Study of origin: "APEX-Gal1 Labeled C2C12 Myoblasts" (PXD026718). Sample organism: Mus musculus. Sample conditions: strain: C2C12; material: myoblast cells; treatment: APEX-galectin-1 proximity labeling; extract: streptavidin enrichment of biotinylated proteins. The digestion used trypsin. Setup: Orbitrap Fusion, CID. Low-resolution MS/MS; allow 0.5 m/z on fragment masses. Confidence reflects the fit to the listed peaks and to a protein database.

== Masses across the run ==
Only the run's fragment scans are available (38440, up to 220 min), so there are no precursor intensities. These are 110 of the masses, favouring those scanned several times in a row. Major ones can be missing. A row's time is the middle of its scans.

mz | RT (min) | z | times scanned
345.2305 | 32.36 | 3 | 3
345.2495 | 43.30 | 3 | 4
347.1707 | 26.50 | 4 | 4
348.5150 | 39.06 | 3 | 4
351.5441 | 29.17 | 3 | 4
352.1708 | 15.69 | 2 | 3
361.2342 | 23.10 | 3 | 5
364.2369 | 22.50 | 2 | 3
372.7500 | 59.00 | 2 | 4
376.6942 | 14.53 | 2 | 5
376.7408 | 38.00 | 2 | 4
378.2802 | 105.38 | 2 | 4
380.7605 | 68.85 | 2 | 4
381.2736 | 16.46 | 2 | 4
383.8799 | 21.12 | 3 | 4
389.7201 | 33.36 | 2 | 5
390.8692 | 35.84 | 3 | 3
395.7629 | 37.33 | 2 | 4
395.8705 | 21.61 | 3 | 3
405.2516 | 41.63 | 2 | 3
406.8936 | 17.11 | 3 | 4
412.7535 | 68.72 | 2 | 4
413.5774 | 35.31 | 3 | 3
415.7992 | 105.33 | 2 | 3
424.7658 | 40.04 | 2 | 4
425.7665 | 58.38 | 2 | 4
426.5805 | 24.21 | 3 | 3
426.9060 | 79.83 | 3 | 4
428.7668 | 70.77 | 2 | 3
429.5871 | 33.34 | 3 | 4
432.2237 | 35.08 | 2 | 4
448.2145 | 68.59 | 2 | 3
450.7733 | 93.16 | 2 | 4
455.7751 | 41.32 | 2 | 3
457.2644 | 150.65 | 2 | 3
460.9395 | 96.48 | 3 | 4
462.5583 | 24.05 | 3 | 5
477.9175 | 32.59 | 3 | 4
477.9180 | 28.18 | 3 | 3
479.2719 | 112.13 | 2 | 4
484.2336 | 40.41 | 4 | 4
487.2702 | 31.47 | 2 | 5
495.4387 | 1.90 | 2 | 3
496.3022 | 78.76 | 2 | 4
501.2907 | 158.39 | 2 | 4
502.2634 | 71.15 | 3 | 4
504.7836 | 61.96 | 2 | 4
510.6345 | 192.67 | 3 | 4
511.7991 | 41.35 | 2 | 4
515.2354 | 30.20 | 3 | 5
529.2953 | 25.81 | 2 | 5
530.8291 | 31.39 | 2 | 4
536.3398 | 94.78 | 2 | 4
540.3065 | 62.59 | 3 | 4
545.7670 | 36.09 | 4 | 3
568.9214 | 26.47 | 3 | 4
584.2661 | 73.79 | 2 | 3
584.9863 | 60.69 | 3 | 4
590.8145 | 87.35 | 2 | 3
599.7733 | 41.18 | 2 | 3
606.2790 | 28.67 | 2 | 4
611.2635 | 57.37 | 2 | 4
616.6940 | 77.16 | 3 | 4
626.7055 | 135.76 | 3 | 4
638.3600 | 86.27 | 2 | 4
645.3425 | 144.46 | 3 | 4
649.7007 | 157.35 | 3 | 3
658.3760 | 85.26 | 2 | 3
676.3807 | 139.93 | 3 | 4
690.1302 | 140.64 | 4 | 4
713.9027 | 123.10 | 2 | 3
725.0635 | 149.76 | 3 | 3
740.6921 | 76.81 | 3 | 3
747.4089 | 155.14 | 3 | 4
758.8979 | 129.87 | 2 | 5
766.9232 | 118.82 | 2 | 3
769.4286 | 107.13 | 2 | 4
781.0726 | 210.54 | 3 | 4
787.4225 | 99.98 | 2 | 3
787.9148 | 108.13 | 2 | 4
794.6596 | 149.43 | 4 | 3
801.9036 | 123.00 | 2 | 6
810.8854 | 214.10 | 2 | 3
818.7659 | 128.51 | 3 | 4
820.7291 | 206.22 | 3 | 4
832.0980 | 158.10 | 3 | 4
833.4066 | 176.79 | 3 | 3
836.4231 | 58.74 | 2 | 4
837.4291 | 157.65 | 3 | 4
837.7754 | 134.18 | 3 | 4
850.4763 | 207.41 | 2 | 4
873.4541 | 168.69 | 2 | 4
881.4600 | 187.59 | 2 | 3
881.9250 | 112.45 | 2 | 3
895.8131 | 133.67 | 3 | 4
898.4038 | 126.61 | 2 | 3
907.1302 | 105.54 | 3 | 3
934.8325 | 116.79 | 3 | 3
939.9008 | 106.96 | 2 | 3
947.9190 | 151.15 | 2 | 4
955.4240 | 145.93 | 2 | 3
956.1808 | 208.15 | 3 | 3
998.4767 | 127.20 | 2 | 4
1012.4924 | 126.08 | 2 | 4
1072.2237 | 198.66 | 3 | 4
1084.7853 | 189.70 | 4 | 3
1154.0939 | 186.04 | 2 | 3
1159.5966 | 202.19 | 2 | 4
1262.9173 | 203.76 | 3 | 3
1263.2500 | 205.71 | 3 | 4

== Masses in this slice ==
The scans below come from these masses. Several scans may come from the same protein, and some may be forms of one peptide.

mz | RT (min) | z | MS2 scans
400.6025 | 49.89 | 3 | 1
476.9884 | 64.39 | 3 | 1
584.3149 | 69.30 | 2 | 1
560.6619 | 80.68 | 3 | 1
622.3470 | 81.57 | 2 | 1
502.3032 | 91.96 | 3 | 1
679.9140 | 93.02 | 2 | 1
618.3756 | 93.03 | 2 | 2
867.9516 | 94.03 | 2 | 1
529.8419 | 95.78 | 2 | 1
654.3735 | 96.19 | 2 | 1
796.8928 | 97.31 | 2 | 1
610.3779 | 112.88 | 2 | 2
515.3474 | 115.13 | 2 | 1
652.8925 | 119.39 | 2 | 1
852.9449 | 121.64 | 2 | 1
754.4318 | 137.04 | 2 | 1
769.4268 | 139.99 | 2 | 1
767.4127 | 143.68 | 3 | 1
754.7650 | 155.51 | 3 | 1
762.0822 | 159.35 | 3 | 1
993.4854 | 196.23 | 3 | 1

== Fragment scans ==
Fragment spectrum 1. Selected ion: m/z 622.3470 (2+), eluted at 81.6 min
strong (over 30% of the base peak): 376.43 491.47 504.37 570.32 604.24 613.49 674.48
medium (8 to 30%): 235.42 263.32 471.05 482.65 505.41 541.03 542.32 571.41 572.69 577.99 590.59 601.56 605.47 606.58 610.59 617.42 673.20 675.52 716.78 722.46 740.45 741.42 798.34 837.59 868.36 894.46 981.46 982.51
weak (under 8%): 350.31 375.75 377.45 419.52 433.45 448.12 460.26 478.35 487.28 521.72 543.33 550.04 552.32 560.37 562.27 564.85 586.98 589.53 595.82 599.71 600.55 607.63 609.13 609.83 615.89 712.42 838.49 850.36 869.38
Possible peptides:
* YVSGYGLQK[+229.1629]: 0.99
Peak labels: b2+ = 263.32 | b3+ = 350.31 | y1+ = 376.43 | y1+ iso1 = 377.45 | y2-NH3+ = 487.28 | y7++ = 491.47 | y2+ = 504.37 | y2+ iso1 = 505.41 | y8++ = 541.03 | a5+ = 542.32 | b5-H2O+ = 552.32 | b5+ = 570.32 | b5+ iso1 = 571.41 | precursor-H2O++ = 613.49 | y3+ = 617.42 | y4+ = 674.48 | y4+ iso1 = 675.52 | a7+ = 712.42 | b7-H2O+ = 722.46 | b7+ = 740.45 | b7+ iso1 = 741.42 | y5+ = 837.59 | y5+ iso1 = 838.49 | b8-H2O+ = 850.36 | b8+ = 868.36 | b8+ iso1 = 869.38 | y6+ = 894.46 | y7+ = 981.46 | y7+ iso1 = 982.51

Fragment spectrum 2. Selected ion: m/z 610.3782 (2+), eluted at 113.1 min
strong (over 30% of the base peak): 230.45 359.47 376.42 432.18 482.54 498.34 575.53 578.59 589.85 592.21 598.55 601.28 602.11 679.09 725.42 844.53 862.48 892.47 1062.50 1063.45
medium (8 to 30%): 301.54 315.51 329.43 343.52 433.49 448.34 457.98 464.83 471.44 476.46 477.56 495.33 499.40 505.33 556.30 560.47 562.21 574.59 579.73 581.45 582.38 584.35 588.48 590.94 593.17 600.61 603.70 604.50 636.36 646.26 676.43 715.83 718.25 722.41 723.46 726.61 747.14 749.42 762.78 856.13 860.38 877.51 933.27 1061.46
Possible peptides:
* [+229.1629]-AGLLMEK[+229.1629]: 0.95
Peak labels: y1+ = 376.42 | y5++ = 432.18 | b3+ = 471.44 | y2+ = 505.33 | b4+ = 584.35 | precursor-H2O++ = 601.28 | y3+ = 636.36 | y4+ = 749.42 | b6+ = 844.53 | y5+ = 862.48

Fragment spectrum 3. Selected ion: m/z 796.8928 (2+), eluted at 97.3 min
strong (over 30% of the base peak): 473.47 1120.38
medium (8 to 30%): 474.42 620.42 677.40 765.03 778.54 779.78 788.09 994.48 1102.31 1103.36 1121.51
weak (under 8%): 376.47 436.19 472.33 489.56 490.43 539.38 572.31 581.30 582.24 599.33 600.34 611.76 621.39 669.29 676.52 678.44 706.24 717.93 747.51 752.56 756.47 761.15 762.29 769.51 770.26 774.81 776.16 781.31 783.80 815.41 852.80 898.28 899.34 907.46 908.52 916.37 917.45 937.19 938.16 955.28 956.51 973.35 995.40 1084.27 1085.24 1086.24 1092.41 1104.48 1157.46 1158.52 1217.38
Possible peptides:
* GTNYYSETGFPK[+229.1629]: 0.99
Peak labels: y1+ = 376.47 | b4+ = 436.19 | y2+ = 473.47 | y2+ iso1 = 474.42 | b5-H2O+ = 581.30 | b5-NH3+ = 582.24 | b5+ = 599.33 | b5+ iso1 = 600.34 | y3+ = 620.42 | y3+ iso1 = 621.39 | b6-NH3+ = 669.29 | y4+ = 677.40 | y4+ iso1 = 678.44 | y5+ = 778.54 | precursor-H2O++ = 788.09 | b7+ = 815.41 | b8-H2O+ = 898.28 | y6+ = 907.46 | y6+ iso1 = 908.52 | b8+ = 916.37 | b8+ iso1 = 917.45 | b9-H2O+ = 955.28 | b9+ = 973.35 | y7+ = 994.48 | y7+ iso1 = 995.40 | b10-H2O+ = 1102.31 | b10+ = 1120.38 | b10+ iso1 = 1121.51 | y8+ = 1157.46 | y8+ iso1 = 1158.52 | b11+ = 1217.38

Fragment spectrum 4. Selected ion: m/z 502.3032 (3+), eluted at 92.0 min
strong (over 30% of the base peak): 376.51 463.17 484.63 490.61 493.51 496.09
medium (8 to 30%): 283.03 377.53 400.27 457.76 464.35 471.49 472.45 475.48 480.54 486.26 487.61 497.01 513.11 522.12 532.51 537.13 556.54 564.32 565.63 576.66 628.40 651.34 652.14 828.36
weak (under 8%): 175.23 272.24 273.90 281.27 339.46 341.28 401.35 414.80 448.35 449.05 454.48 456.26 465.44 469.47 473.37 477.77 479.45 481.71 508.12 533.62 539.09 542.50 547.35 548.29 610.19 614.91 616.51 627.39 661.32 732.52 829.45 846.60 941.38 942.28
Possible peptides:
* LYVHTLTITSK[+229.1629]: 0.98
Peak labels: b7++ = 414.80 | y2+ = 463.17 | y2+ iso1 = 464.35 | b8++ = 471.49 | b4+ or b9-H2O++ = 513.11 | b9++ = 522.12 | y3-NH3+ = 547.35 | b10-H2O++ or y8-H2O++ = 556.54 | y3+ = 564.32 | y8++ or b10++ = 565.63 | y9++ = 614.91 | b7+ = 828.36 | b7+ iso1 = 829.45 | b8+ = 941.38

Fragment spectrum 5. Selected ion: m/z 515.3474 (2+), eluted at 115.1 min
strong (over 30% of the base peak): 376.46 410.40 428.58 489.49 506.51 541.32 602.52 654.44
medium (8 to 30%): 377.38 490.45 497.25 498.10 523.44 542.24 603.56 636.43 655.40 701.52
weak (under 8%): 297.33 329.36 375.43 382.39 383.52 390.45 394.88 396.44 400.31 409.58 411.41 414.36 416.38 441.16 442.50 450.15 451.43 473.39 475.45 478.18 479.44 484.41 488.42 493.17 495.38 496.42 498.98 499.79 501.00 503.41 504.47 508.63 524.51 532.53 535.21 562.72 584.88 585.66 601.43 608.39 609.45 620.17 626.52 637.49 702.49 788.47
Possible peptides:
* AGLSVLLK[+229.1629]: 0.99
Peak labels: b4+ = 329.36 | y1+ = 376.46 | y1+ iso1 = 377.38 | b5-H2O+ = 410.40 | b5-H2O+ iso1 = 411.41 | y2+ = 489.49 | y2+ iso1 = 490.45 | precursor-H2O++ = 506.51 | b6-H2O+ = 523.44 | b6-H2O+ iso1 = 524.51 | b6+ = 541.32 | b6+ iso1 = 542.24 | y3+ = 602.52 | y3+ iso1 = 603.56 | b7-H2O+ = 636.43 | b7-H2O+ iso1 = 637.49 | b7+ = 654.44 | b7+ iso1 = 655.40 | y4+ = 701.52 | y4+ iso1 = 702.49

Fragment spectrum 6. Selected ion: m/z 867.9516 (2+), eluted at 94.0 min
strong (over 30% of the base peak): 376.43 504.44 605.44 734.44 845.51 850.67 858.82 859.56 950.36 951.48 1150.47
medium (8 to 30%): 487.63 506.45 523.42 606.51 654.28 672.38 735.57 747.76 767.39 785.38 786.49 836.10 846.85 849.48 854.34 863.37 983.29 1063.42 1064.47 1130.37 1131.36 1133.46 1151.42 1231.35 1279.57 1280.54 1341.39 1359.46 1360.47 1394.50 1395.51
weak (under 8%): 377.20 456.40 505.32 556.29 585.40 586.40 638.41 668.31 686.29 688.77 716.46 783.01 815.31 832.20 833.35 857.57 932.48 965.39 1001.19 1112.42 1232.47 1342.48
Possible peptides:
* LGAVDESLSEETQK[+229.1629]: 0.99
Peak labels: y1+ = 376.43 | y2+ = 504.44 | y2+ iso1 = 505.32 | y7-H2O++ = 523.42 | b6+ = 585.40 | y3+ = 605.44 | y3+ iso1 = 606.51 | b7-H2O+ = 654.28 | b7+ = 672.38 | y10-H2O++ = 688.77 | y4-H2O+ = 716.46 | y4+ = 734.44 | y4+ iso1 = 735.57 | b8-H2O+ = 767.39 | y12++ = 783.01 | b8+ = 785.38 | b8+ iso1 = 786.49 | b9-H2O+ = 854.34 | precursor-H2O++ = 858.82 | y5+ = 863.37 | y6-H2O+ = 932.48 | y6+ = 950.36 | y6+ iso1 = 951.48 | b10-H2O+ = 983.29 | b10+ = 1001.19 | y7+ = 1063.42 | y7+ iso1 = 1064.47 | b11-H2O+ = 1112.42 | b11+ = 1130.37 | b11+ iso1 = 1131.36 | y8-NH3+ = 1133.46 | y8+ = 1150.47 | y8+ iso1 = 1151.42 | b12+ = 1231.35 | b12+ iso1 = 1232.47 | y9+ = 1279.57 | y9+ iso1 = 1280.54 | b13-H2O+ = 1341.39 | b13+ = 1359.46 | b13+ iso1 = 1360.47 | y10+ = 1394.50 | y10+ iso1 = 1395.51

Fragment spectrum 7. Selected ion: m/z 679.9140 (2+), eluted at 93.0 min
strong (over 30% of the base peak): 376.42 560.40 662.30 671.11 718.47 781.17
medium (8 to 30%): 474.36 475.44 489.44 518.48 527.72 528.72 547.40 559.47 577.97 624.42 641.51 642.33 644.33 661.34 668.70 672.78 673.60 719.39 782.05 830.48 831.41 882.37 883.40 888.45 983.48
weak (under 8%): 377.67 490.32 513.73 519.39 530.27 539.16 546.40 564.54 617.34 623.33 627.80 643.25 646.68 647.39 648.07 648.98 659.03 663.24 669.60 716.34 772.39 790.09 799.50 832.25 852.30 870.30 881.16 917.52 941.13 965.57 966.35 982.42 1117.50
Possible peptides:
* LQTQGLGTALK[+229.1629]: 0.99
Peak labels: y1+ = 376.42 | y2+ = 489.44 | y2+ iso1 = 490.32 | y9++ = 559.47 | y3+ = 560.40 | b6-NH3+ = 624.42 | b6+ = 641.51 | y4-NH3+ = 644.33 | y4+ = 661.34 | precursor-H2O++ = 671.11 | y5+ = 718.47 | y5+ iso1 = 719.39 | b8+ = 799.50 | y6+ = 831.41 | y6+ iso1 = 832.25 | y7+ = 888.45 | b10-H2O+ = 965.57 | b10+ = 983.48

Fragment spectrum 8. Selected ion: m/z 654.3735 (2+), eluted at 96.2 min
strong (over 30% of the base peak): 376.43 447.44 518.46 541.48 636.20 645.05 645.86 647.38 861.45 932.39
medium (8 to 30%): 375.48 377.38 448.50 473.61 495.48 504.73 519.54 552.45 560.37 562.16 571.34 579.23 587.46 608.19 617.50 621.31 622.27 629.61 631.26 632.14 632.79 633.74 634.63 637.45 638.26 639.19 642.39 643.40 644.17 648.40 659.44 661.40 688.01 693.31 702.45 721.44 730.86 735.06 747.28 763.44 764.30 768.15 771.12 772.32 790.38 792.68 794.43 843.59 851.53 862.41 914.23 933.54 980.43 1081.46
Possible peptides:
* IITEGFEAAK[+229.1629]: 0.99
Peak labels: y1+ = 376.43 | y1+ iso1 = 377.38 | y2+ = 447.44 | y2+ iso1 = 448.50 | y3+ = 518.46 | y3+ iso1 = 519.54 | y8++ = 541.48 | b6-H2O+ = 643.40 | precursor-H2O++ = 645.86 | y4+ = 647.38 | y4+ iso1 = 648.40 | b6+ = 661.40 | b7+ = 790.38 | y5+ = 794.43 | y6+ = 851.53 | b8+ = 861.45 | b8+ iso1 = 862.41 | b9+ = 932.39 | b9+ iso1 = 933.54 | y7+ = 980.43 | y8+ = 1081.46

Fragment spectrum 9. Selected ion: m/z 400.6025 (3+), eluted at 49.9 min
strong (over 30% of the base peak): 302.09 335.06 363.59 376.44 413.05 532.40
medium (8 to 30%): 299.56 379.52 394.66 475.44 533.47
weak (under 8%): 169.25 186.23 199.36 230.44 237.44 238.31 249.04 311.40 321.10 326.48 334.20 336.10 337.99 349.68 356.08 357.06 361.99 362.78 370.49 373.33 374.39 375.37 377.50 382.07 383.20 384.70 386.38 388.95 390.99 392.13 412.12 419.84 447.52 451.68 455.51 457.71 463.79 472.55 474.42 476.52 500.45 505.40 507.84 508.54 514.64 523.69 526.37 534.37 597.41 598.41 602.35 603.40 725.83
Possible peptides:
* K[+229.1629]PAAAGVK[+229.1629]: 0.70
* anything else: 0.30
Peak labels: b4++ = 299.56 | y4++ = 302.09 | b5++ = 335.06 | y5++ = 337.99 | b6++ = 363.59 | y6++ = 373.33 | y1+ = 376.44 | y1+ iso1 = 377.50 | precursor-H2O+++ = 394.66 | b7++ = 413.05 | y2+ = 475.44 | y2+ iso1 = 476.52 | b3+ = 526.37 | y3+ = 532.40 | y3+ iso1 = 533.47 | b4+ = 597.41 | b4+ iso1 = 598.41 | y4+ = 603.40

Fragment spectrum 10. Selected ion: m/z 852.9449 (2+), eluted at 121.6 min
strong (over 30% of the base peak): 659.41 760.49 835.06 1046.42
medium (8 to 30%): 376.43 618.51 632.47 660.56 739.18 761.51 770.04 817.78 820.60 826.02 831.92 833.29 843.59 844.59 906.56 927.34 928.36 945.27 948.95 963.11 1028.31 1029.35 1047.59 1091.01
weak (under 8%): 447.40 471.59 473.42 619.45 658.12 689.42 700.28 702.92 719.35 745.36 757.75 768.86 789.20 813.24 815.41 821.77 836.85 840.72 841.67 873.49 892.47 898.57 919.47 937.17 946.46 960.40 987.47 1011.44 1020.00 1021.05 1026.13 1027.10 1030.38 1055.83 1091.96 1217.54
Possible peptides:
* EVVC[+57.0215]TENLTPWK[+229.1629]: 0.99
Peak labels: y1+ = 376.43 | y3+ = 659.41 | y3+ iso1 = 660.56 | y9++ = 689.42 | b6-H2O+ = 700.28 | y10++ = 739.18 | y4+ = 760.49 | y4+ iso1 = 761.51 | b7-NH3+ = 815.41 | y5+ = 873.49 | b8-H2O+ = 927.34 | b8+ = 945.27 | b8+ iso1 = 946.46 | y6+ = 987.47 | b9-H2O+ = 1028.31 | b9-NH3+ = 1029.35 | b9-NH3+ iso1 = 1030.38 | b9+ = 1046.42 | b9+ iso1 = 1047.59 | y8+ = 1217.54

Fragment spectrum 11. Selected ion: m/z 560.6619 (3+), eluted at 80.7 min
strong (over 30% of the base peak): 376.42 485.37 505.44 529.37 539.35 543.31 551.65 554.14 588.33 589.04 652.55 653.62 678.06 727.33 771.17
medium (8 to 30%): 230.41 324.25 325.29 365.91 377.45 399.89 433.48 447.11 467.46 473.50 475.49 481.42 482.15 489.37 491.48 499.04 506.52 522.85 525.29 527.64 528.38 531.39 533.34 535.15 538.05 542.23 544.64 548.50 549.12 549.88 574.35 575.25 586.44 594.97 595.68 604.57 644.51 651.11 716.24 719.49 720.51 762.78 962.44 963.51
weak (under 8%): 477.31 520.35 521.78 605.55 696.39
Possible peptides:
* K[+229.1629]ALAAGGYDVEK[+229.1629]: 0.75
* anything else: 0.25
Peak labels: y1+ = 376.42 | y1+ iso1 = 377.45 | b7++ = 399.89 | b8++ = 481.42 | y7++ = 499.04 | y2+ = 505.44 | y2+ iso1 = 506.52 | y3-H2O+ = 586.44 | b10++ = 588.33 | y3+ = 604.57 | y3+ iso1 = 605.55 | y4+ = 719.49 | y4+ iso1 = 720.51

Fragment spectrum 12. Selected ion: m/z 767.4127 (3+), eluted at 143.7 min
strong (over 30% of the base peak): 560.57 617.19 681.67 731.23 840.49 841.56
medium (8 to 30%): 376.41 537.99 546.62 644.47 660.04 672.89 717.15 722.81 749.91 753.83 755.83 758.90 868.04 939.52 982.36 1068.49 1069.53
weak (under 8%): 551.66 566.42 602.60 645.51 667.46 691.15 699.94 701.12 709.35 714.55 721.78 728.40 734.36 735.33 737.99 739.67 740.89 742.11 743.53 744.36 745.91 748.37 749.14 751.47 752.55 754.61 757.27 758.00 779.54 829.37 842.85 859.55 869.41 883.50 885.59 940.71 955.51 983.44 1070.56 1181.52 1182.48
Possible peptides:
* [+229.1629]-ASFFGENHLEVPVPSALTR: 0.99
Peak labels: b8++ = 560.57 | b9++ = 617.19 | y6+ = 644.47 | y6+ iso1 = 645.51 | y12++ = 660.04 | b10++ = 681.67 | y13++ = 717.15 | b11++ = 731.23 | y7+ = 743.53 | b12++ = 779.54 | y8+ = 840.49 | y8+ iso1 = 841.56 | y16++ = 883.50 | y9+ = 939.52 | y9+ iso1 = 940.71 | b7+ = 982.36 | b7+ iso1 = 983.44 | y10+ = 1068.49 | y10+ iso1 = 1069.53 | y11+ = 1181.52 | y11+ iso1 = 1182.48

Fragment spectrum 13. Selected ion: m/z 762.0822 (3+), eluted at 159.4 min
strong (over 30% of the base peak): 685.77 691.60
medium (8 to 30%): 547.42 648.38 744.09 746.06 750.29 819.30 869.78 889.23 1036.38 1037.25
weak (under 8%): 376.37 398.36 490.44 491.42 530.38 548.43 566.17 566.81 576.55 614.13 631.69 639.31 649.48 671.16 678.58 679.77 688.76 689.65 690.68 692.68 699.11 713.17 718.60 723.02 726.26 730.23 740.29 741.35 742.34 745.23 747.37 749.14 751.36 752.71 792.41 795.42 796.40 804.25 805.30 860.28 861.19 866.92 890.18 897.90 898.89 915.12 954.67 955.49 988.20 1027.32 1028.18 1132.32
Possible peptides:
* VLPFFERPDFQLFTGNK[+229.1629]: 0.99
Peak labels: y1+ = 376.37 | y2+ = 490.44 | y2+ iso1 = 491.42 | y3+ = 547.42 | y3+ iso1 = 548.43 | y4+ = 648.38 | y4+ iso1 = 649.48 | y15-H2O+++ or y15-NH3+++ = 685.77 | y15+++ = 691.60 | y5+ = 795.42 | y5+ iso1 = 796.40 | b13++ = 819.30 | b14++ = 869.78 | b15-H2O++ or b7+ = 889.23 | y14++ = 988.20 | y7+ or y15++ = 1036.38

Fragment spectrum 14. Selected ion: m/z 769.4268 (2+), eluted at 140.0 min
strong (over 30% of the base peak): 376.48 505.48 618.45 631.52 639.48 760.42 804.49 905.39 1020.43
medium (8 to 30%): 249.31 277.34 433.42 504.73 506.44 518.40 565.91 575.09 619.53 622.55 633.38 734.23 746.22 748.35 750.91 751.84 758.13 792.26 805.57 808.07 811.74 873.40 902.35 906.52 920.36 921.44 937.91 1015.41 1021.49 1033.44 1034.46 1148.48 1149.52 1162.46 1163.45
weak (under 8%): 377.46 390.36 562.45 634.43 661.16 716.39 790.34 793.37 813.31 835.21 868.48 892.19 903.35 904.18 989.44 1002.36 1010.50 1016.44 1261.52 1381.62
Possible peptides:
* YLLQDTWLEK[+229.1629]: 0.99
Peak labels: y1+ = 376.48 | y1+ iso1 = 377.46 | b3+ = 390.36 | y2+ = 505.48 | y2+ iso1 = 506.44 | b4+ = 518.40 | y7-H2O++ = 565.91 | y7++ = 575.09 | y3+ = 618.45 | y3+ iso1 = 619.53 | y8++ = 631.52 | b5+ = 633.38 | b5+ iso1 = 634.43 | b6-H2O+ = 716.39 | b6+ = 734.23 | precursor-H2O++ = 760.42 | y4+ = 804.49 | y4+ iso1 = 805.57 | b7-H2O+ = 902.35 | y5+ = 905.39 | y5+ iso1 = 906.52 | b7+ = 920.36 | b7+ iso1 = 921.44 | y6-H2O+ = 1002.36 | b8-H2O+ = 1015.41 | y6+ = 1020.43 | y6+ iso1 = 1021.49 | b8+ = 1033.44 | b8+ iso1 = 1034.46 | y7+ = 1148.48 | y7+ iso1 = 1149.52 | b9+ = 1162.46 | b9+ iso1 = 1163.45 | y8+ = 1261.52

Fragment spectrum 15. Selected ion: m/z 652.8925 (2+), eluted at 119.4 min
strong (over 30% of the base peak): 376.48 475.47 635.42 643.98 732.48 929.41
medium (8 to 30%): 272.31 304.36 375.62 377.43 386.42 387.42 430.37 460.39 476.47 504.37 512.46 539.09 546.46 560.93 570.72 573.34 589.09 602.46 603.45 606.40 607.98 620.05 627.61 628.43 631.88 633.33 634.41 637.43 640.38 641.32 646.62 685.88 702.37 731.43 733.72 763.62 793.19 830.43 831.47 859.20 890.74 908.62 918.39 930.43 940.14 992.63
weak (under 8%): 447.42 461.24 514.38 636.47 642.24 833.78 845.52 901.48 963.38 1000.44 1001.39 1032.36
Possible peptides:
* ALQFLEQVK[+229.1629]: 0.99
Peak labels: y1+ = 376.48 | y1+ iso1 = 377.43 | b4+ = 460.39 | y2+ = 475.47 | y2+ iso1 = 476.47 | y7++ = 560.93 | b5+ = 573.34 | y3+ = 603.45 | precursor-H2O++ = 643.98 | b6+ = 702.37 | y4+ = 732.48 | b7+ = 830.43 | b7+ iso1 = 831.47 | y5+ = 845.52 | a8+ = 901.48 | b8+ = 929.41 | b8+ iso1 = 930.43 | y6+ = 992.63

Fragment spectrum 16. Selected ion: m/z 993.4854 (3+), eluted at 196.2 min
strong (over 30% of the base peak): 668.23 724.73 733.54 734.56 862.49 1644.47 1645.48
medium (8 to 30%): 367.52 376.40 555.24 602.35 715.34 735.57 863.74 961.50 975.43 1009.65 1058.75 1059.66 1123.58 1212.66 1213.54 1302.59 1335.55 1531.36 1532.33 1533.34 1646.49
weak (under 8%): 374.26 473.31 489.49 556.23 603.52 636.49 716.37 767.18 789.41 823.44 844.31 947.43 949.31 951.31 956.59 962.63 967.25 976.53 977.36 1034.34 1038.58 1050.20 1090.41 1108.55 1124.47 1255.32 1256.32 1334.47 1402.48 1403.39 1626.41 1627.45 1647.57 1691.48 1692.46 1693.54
Possible peptides:
* SQEPLPDDDEEFELPEFVEPFLK[+229.1629]: 0.99
Peak labels: y4++ = 367.52 | y1+ = 376.40 | y2+ = 489.49 | b5+ = 555.24 | b5+ iso1 = 556.23 | y3+ = 636.49 | y9++ = 668.23 | y4-H2O+ = 715.34 | y10++ = 724.73 | y4+ = 733.54 | y4+ iso1 = 734.56 | b7+ = 767.18 | y5+ or y12++ = 862.49 | y6+ = 961.50 | y6+ iso1 = 962.63 | b17++ = 1009.65 | b18++ = 1058.75 | b19++ = 1123.58 | y18++ = 1212.66 | b11+ = 1255.32 | b11+ iso1 = 1256.32 | b12+ = 1402.48 | b12+ iso1 = 1403.39 | b13+ = 1531.36 | b13+ iso1 = 1532.33 | b14+ = 1644.47 | b14+ iso1 = 1645.48

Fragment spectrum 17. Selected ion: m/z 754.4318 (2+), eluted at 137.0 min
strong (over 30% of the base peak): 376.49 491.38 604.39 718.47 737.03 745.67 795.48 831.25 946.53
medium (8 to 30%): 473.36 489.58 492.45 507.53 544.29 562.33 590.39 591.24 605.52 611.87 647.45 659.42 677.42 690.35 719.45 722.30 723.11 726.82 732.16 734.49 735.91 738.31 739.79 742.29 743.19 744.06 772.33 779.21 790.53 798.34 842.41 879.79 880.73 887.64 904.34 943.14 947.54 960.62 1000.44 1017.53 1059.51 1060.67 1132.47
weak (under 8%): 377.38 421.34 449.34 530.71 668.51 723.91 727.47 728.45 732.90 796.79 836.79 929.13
Possible peptides:
* LTAYLDLNLDK[+229.1629]: 0.99
Peak labels: y1+ = 376.49 | y1+ iso1 = 377.38 | a4+ = 421.34 | b4+ = 449.34 | y2+ = 491.38 | y2+ iso1 = 492.45 | y7++ = 530.71 | b5-H2O+ = 544.29 | b5+ = 562.33 | y3+ = 604.39 | y3+ iso1 = 605.52 | y8++ = 611.87 | y9++ = 647.45 | b6-H2O+ = 659.42 | b6+ = 677.42 | y4+ = 718.47 | y4+ iso1 = 719.45 | precursor-H2O++ = 745.67 | b7-H2O+ = 772.33 | b7+ = 790.53 | y5+ = 831.25 | b8+ = 904.34 | y6+ = 946.53 | y6+ iso1 = 947.54 | b9-NH3+ = 1000.44 | b9+ = 1017.53 | y7+ = 1059.51 | y7+ iso1 = 1060.67 | b10+ = 1132.47

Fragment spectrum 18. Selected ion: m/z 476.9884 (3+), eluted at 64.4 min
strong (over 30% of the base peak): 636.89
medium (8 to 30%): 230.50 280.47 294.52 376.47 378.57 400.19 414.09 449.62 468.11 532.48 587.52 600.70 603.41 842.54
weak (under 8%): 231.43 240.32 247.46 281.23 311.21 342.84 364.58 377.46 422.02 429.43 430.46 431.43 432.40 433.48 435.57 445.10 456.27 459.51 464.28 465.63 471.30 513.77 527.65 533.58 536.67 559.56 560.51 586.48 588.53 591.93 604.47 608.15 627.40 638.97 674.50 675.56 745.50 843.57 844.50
Possible peptides:
* [+229.1629]-K[+229.1629]PAAAGVK[+229.1629]: 0.99
Peak labels: b1++ = 294.52 | y1+ = 376.47 | y1+ iso1 = 377.46 | b3++ = 378.57 | b4++ = 414.09 | y7++ = 422.02 | b5++ = 449.62 | precursor-H2O+++ = 471.30 | b7++ = 527.65 | y3+ = 532.48 | y3+ iso1 = 533.58 | a1+ = 559.56 | b1+ = 587.52 | b1+ iso1 = 588.53 | y4+ = 603.41 | y4+ iso1 = 604.47 | y5+ = 674.50 | y5+ iso1 = 675.56 | y7+ = 842.54 | y7+ iso1 = 843.57

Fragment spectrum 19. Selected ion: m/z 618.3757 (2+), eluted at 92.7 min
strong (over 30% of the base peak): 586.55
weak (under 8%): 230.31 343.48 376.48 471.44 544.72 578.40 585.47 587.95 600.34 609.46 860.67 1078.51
Possible peptides:
* [+229.1629]-AGLLM[+15.9949]EK[+229.1629]: 0.70
* [+229.1629]-ISVAEMK[+229.1629]: 0.05
* anything else: 0.25
More than one peptide fits the precursor and some of the fragments.
Peak labels (first sequence): y1+ = 376.48 | b3+ = 471.44 | precursor-H2O++ = 609.46

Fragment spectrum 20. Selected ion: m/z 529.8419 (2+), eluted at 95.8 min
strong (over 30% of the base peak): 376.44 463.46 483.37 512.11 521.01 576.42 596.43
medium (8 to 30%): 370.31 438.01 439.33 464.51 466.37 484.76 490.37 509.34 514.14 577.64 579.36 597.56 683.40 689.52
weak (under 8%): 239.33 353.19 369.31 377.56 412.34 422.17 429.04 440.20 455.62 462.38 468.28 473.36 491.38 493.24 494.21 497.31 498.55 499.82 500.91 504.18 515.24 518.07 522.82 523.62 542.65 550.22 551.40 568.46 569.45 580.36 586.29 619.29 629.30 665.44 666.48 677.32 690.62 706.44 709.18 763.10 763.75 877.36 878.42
Possible peptides:
* ALGQLISK[+229.1629]: 0.99
Peak labels: b4-NH3+ = 353.19 | b4+ = 370.31 | y1+ = 376.44 | y1+ iso1 = 377.56 | y6++ = 438.01 | y2+ = 463.46 | y2+ iso1 = 464.51 | b5-NH3+ = 466.37 | b5+ = 483.37 | precursor-H2O++ = 521.01 | a6+ = 568.46 | y3+ = 576.42 | b6-NH3+ = 579.36 | b6+ = 596.43 | b6+ iso1 = 597.56 | b7-H2O+ = 665.44 | b7+ = 683.40 | y4+ = 689.52 | y4+ iso1 = 690.62

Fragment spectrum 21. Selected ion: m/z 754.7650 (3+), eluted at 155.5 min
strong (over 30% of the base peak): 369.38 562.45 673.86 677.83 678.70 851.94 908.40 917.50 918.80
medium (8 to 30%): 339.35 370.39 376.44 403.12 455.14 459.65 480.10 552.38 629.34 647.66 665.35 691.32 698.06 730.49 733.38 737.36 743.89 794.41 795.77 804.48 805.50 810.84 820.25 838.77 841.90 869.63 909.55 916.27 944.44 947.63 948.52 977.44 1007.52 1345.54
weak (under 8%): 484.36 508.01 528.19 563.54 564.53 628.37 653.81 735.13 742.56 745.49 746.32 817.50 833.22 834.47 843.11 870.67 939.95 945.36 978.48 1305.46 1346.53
Possible peptides:
* [+229.1629]-GQIYILPIQVNPVNDPPR: 0.99
Peak labels: y3+ = 369.38 | y3+ iso1 = 370.39 | y4+ = 484.36 | b3+ = 528.19 | b9++ = 628.37 | y12++ = 673.86 | b10++ = 677.83 | b4+ = 691.32 | b11++ = 735.13 | y7+ = 794.41 | b5+ = 804.48 | b5+ iso1 = 805.50 | b13++ = 833.22 | y8+ = 908.40 | y8+ iso1 = 909.55 | b6+ = 917.50 | b15++ = 947.63 | y9+ = 1007.52

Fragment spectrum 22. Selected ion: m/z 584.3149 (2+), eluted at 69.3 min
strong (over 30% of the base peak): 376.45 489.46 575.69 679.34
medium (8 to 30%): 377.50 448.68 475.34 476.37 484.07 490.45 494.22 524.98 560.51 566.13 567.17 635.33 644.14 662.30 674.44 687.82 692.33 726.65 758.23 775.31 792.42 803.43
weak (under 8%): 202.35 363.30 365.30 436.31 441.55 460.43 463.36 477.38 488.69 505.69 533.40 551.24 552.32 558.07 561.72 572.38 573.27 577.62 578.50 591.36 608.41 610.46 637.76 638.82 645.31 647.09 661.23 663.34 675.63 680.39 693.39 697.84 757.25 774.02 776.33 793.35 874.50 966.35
Possible peptides:
* SNYENALK[+229.1629]: 0.99
Peak labels: b3+ = 365.30 | y1+ = 376.45 | y1+ iso1 = 377.50 | y6++ = 484.07 | y2+ = 489.46 | y2+ iso1 = 490.45 | b4+ = 494.22 | y3+ = 560.51 | precursor-H2O++ = 575.69 | b5-NH3+ = 591.36 | b5+ = 608.41 | b6-H2O+ = 661.23 | b6-NH3+ = 662.30 | b6-NH3+ iso1 = 663.34 | y4+ = 674.44 | y4+ iso1 = 675.63 | b6+ = 679.34 | b6+ iso1 = 680.39 | b7-NH3+ = 775.31 | b7-NH3+ iso1 = 776.33 | b7+ = 792.42 | b7+ iso1 = 793.35 | y5+ = 803.43

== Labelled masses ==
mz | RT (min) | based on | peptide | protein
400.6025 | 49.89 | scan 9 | K[+229.1629]PAAAGVK[+229.1629] (uncertain) | H1-5, if the peptide is right
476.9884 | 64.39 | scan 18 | [+229.1629]-K[+229.1629]PAAAGVK[+229.1629] | H1-5
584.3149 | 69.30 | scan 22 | SNYENALK[+229.1629] | Tspan6
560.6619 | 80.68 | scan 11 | K[+229.1629]ALAAGGYDVEK[+229.1629] (uncertain) | H1-5, if the peptide is right
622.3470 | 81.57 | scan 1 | YVSGYGLQK[+229.1629] | Pigt
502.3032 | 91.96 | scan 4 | LYVHTLTITSK[+229.1629] | Pigt
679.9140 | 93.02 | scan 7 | LQTQGLGTALK[+229.1629] | Ero1a (or a close relative)
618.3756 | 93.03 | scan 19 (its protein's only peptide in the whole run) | [+229.1629]-AGLLM[+15.9949]EK[+229.1629] (uncertain) | Muc5b, if the peptide is right (rests on one peptide)
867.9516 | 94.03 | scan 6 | LGAVDESLSEETQK[+229.1629] | Ero1a
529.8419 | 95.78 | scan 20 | ALGQLISK[+229.1629] | Pigt
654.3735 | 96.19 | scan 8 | IITEGFEAAK[+229.1629] | Cct6a
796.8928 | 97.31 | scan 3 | GTNYYSETGFPK[+229.1629] | Tspan6
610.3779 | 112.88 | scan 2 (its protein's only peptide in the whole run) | [+229.1629]-AGLLMEK[+229.1629] | Muc5b (rests on one peptide)
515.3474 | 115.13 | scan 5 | AGLSVLLK[+229.1629] | Pigt
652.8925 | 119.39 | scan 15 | ALQFLEQVK[+229.1629] | Cct6a
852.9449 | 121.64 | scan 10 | EVVC[+57.0215]TENLTPWK[+229.1629] | Pigt
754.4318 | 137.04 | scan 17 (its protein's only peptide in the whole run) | LTAYLDLNLDK[+229.1629] | Itm2b (rests on one peptide)
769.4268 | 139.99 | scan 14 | YLLQDTWLEK[+229.1629] | Ero1a
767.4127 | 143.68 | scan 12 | [+229.1629]-ASFFGENHLEVPVPSALTR | Cspg4
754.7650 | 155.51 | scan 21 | [+229.1629]-GQIYILPIQVNPVNDPPR | Cspg4
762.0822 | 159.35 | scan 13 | VLPFFERPDFQLFTGNK[+229.1629] | Ero1a
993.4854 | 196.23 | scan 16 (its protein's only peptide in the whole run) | SQEPLPDDDEEFELPEFVEPFLK[+229.1629] | Prpf8 (rests on one peptide)

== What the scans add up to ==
- Scans 1, 4, 5, 10 and 20: 5 peptides of GPI-anchor transamidase component PIGT (Pigt, Q8BXQ2). These scans cover residues 76-83, 183-194, 203-210, 361-369 and 399-409 of its 582 residues.
- Scans 3 and 22: 2 peptides of Tetraspanin-6 (Tspan6, O70401). These scans cover residues 124-131 and 164-175 of its 245 residues.
- Scans 6, 7, 13 and 14: 4 peptides of ERO1-like protein alpha (Ero1a, Q8R180). These scans cover residues 136-149, 262-271, 314-330 and 399-409 of its 464 residues. 1 of the peptides could also come from a close relative.
- Scans 8 and 15: 2 peptides of T-complex protein 1 subunit zeta (Cct6a, P80317). These scans cover residues 118-127 and 130-138 of its 531 residues.
- Scans 12 and 21: 2 peptides of Chondroitin sulfate proteoglycan 4 (Cspg4, Q8VHY0). These scans cover residues 30-48 and 538-555 of its 2327 residues.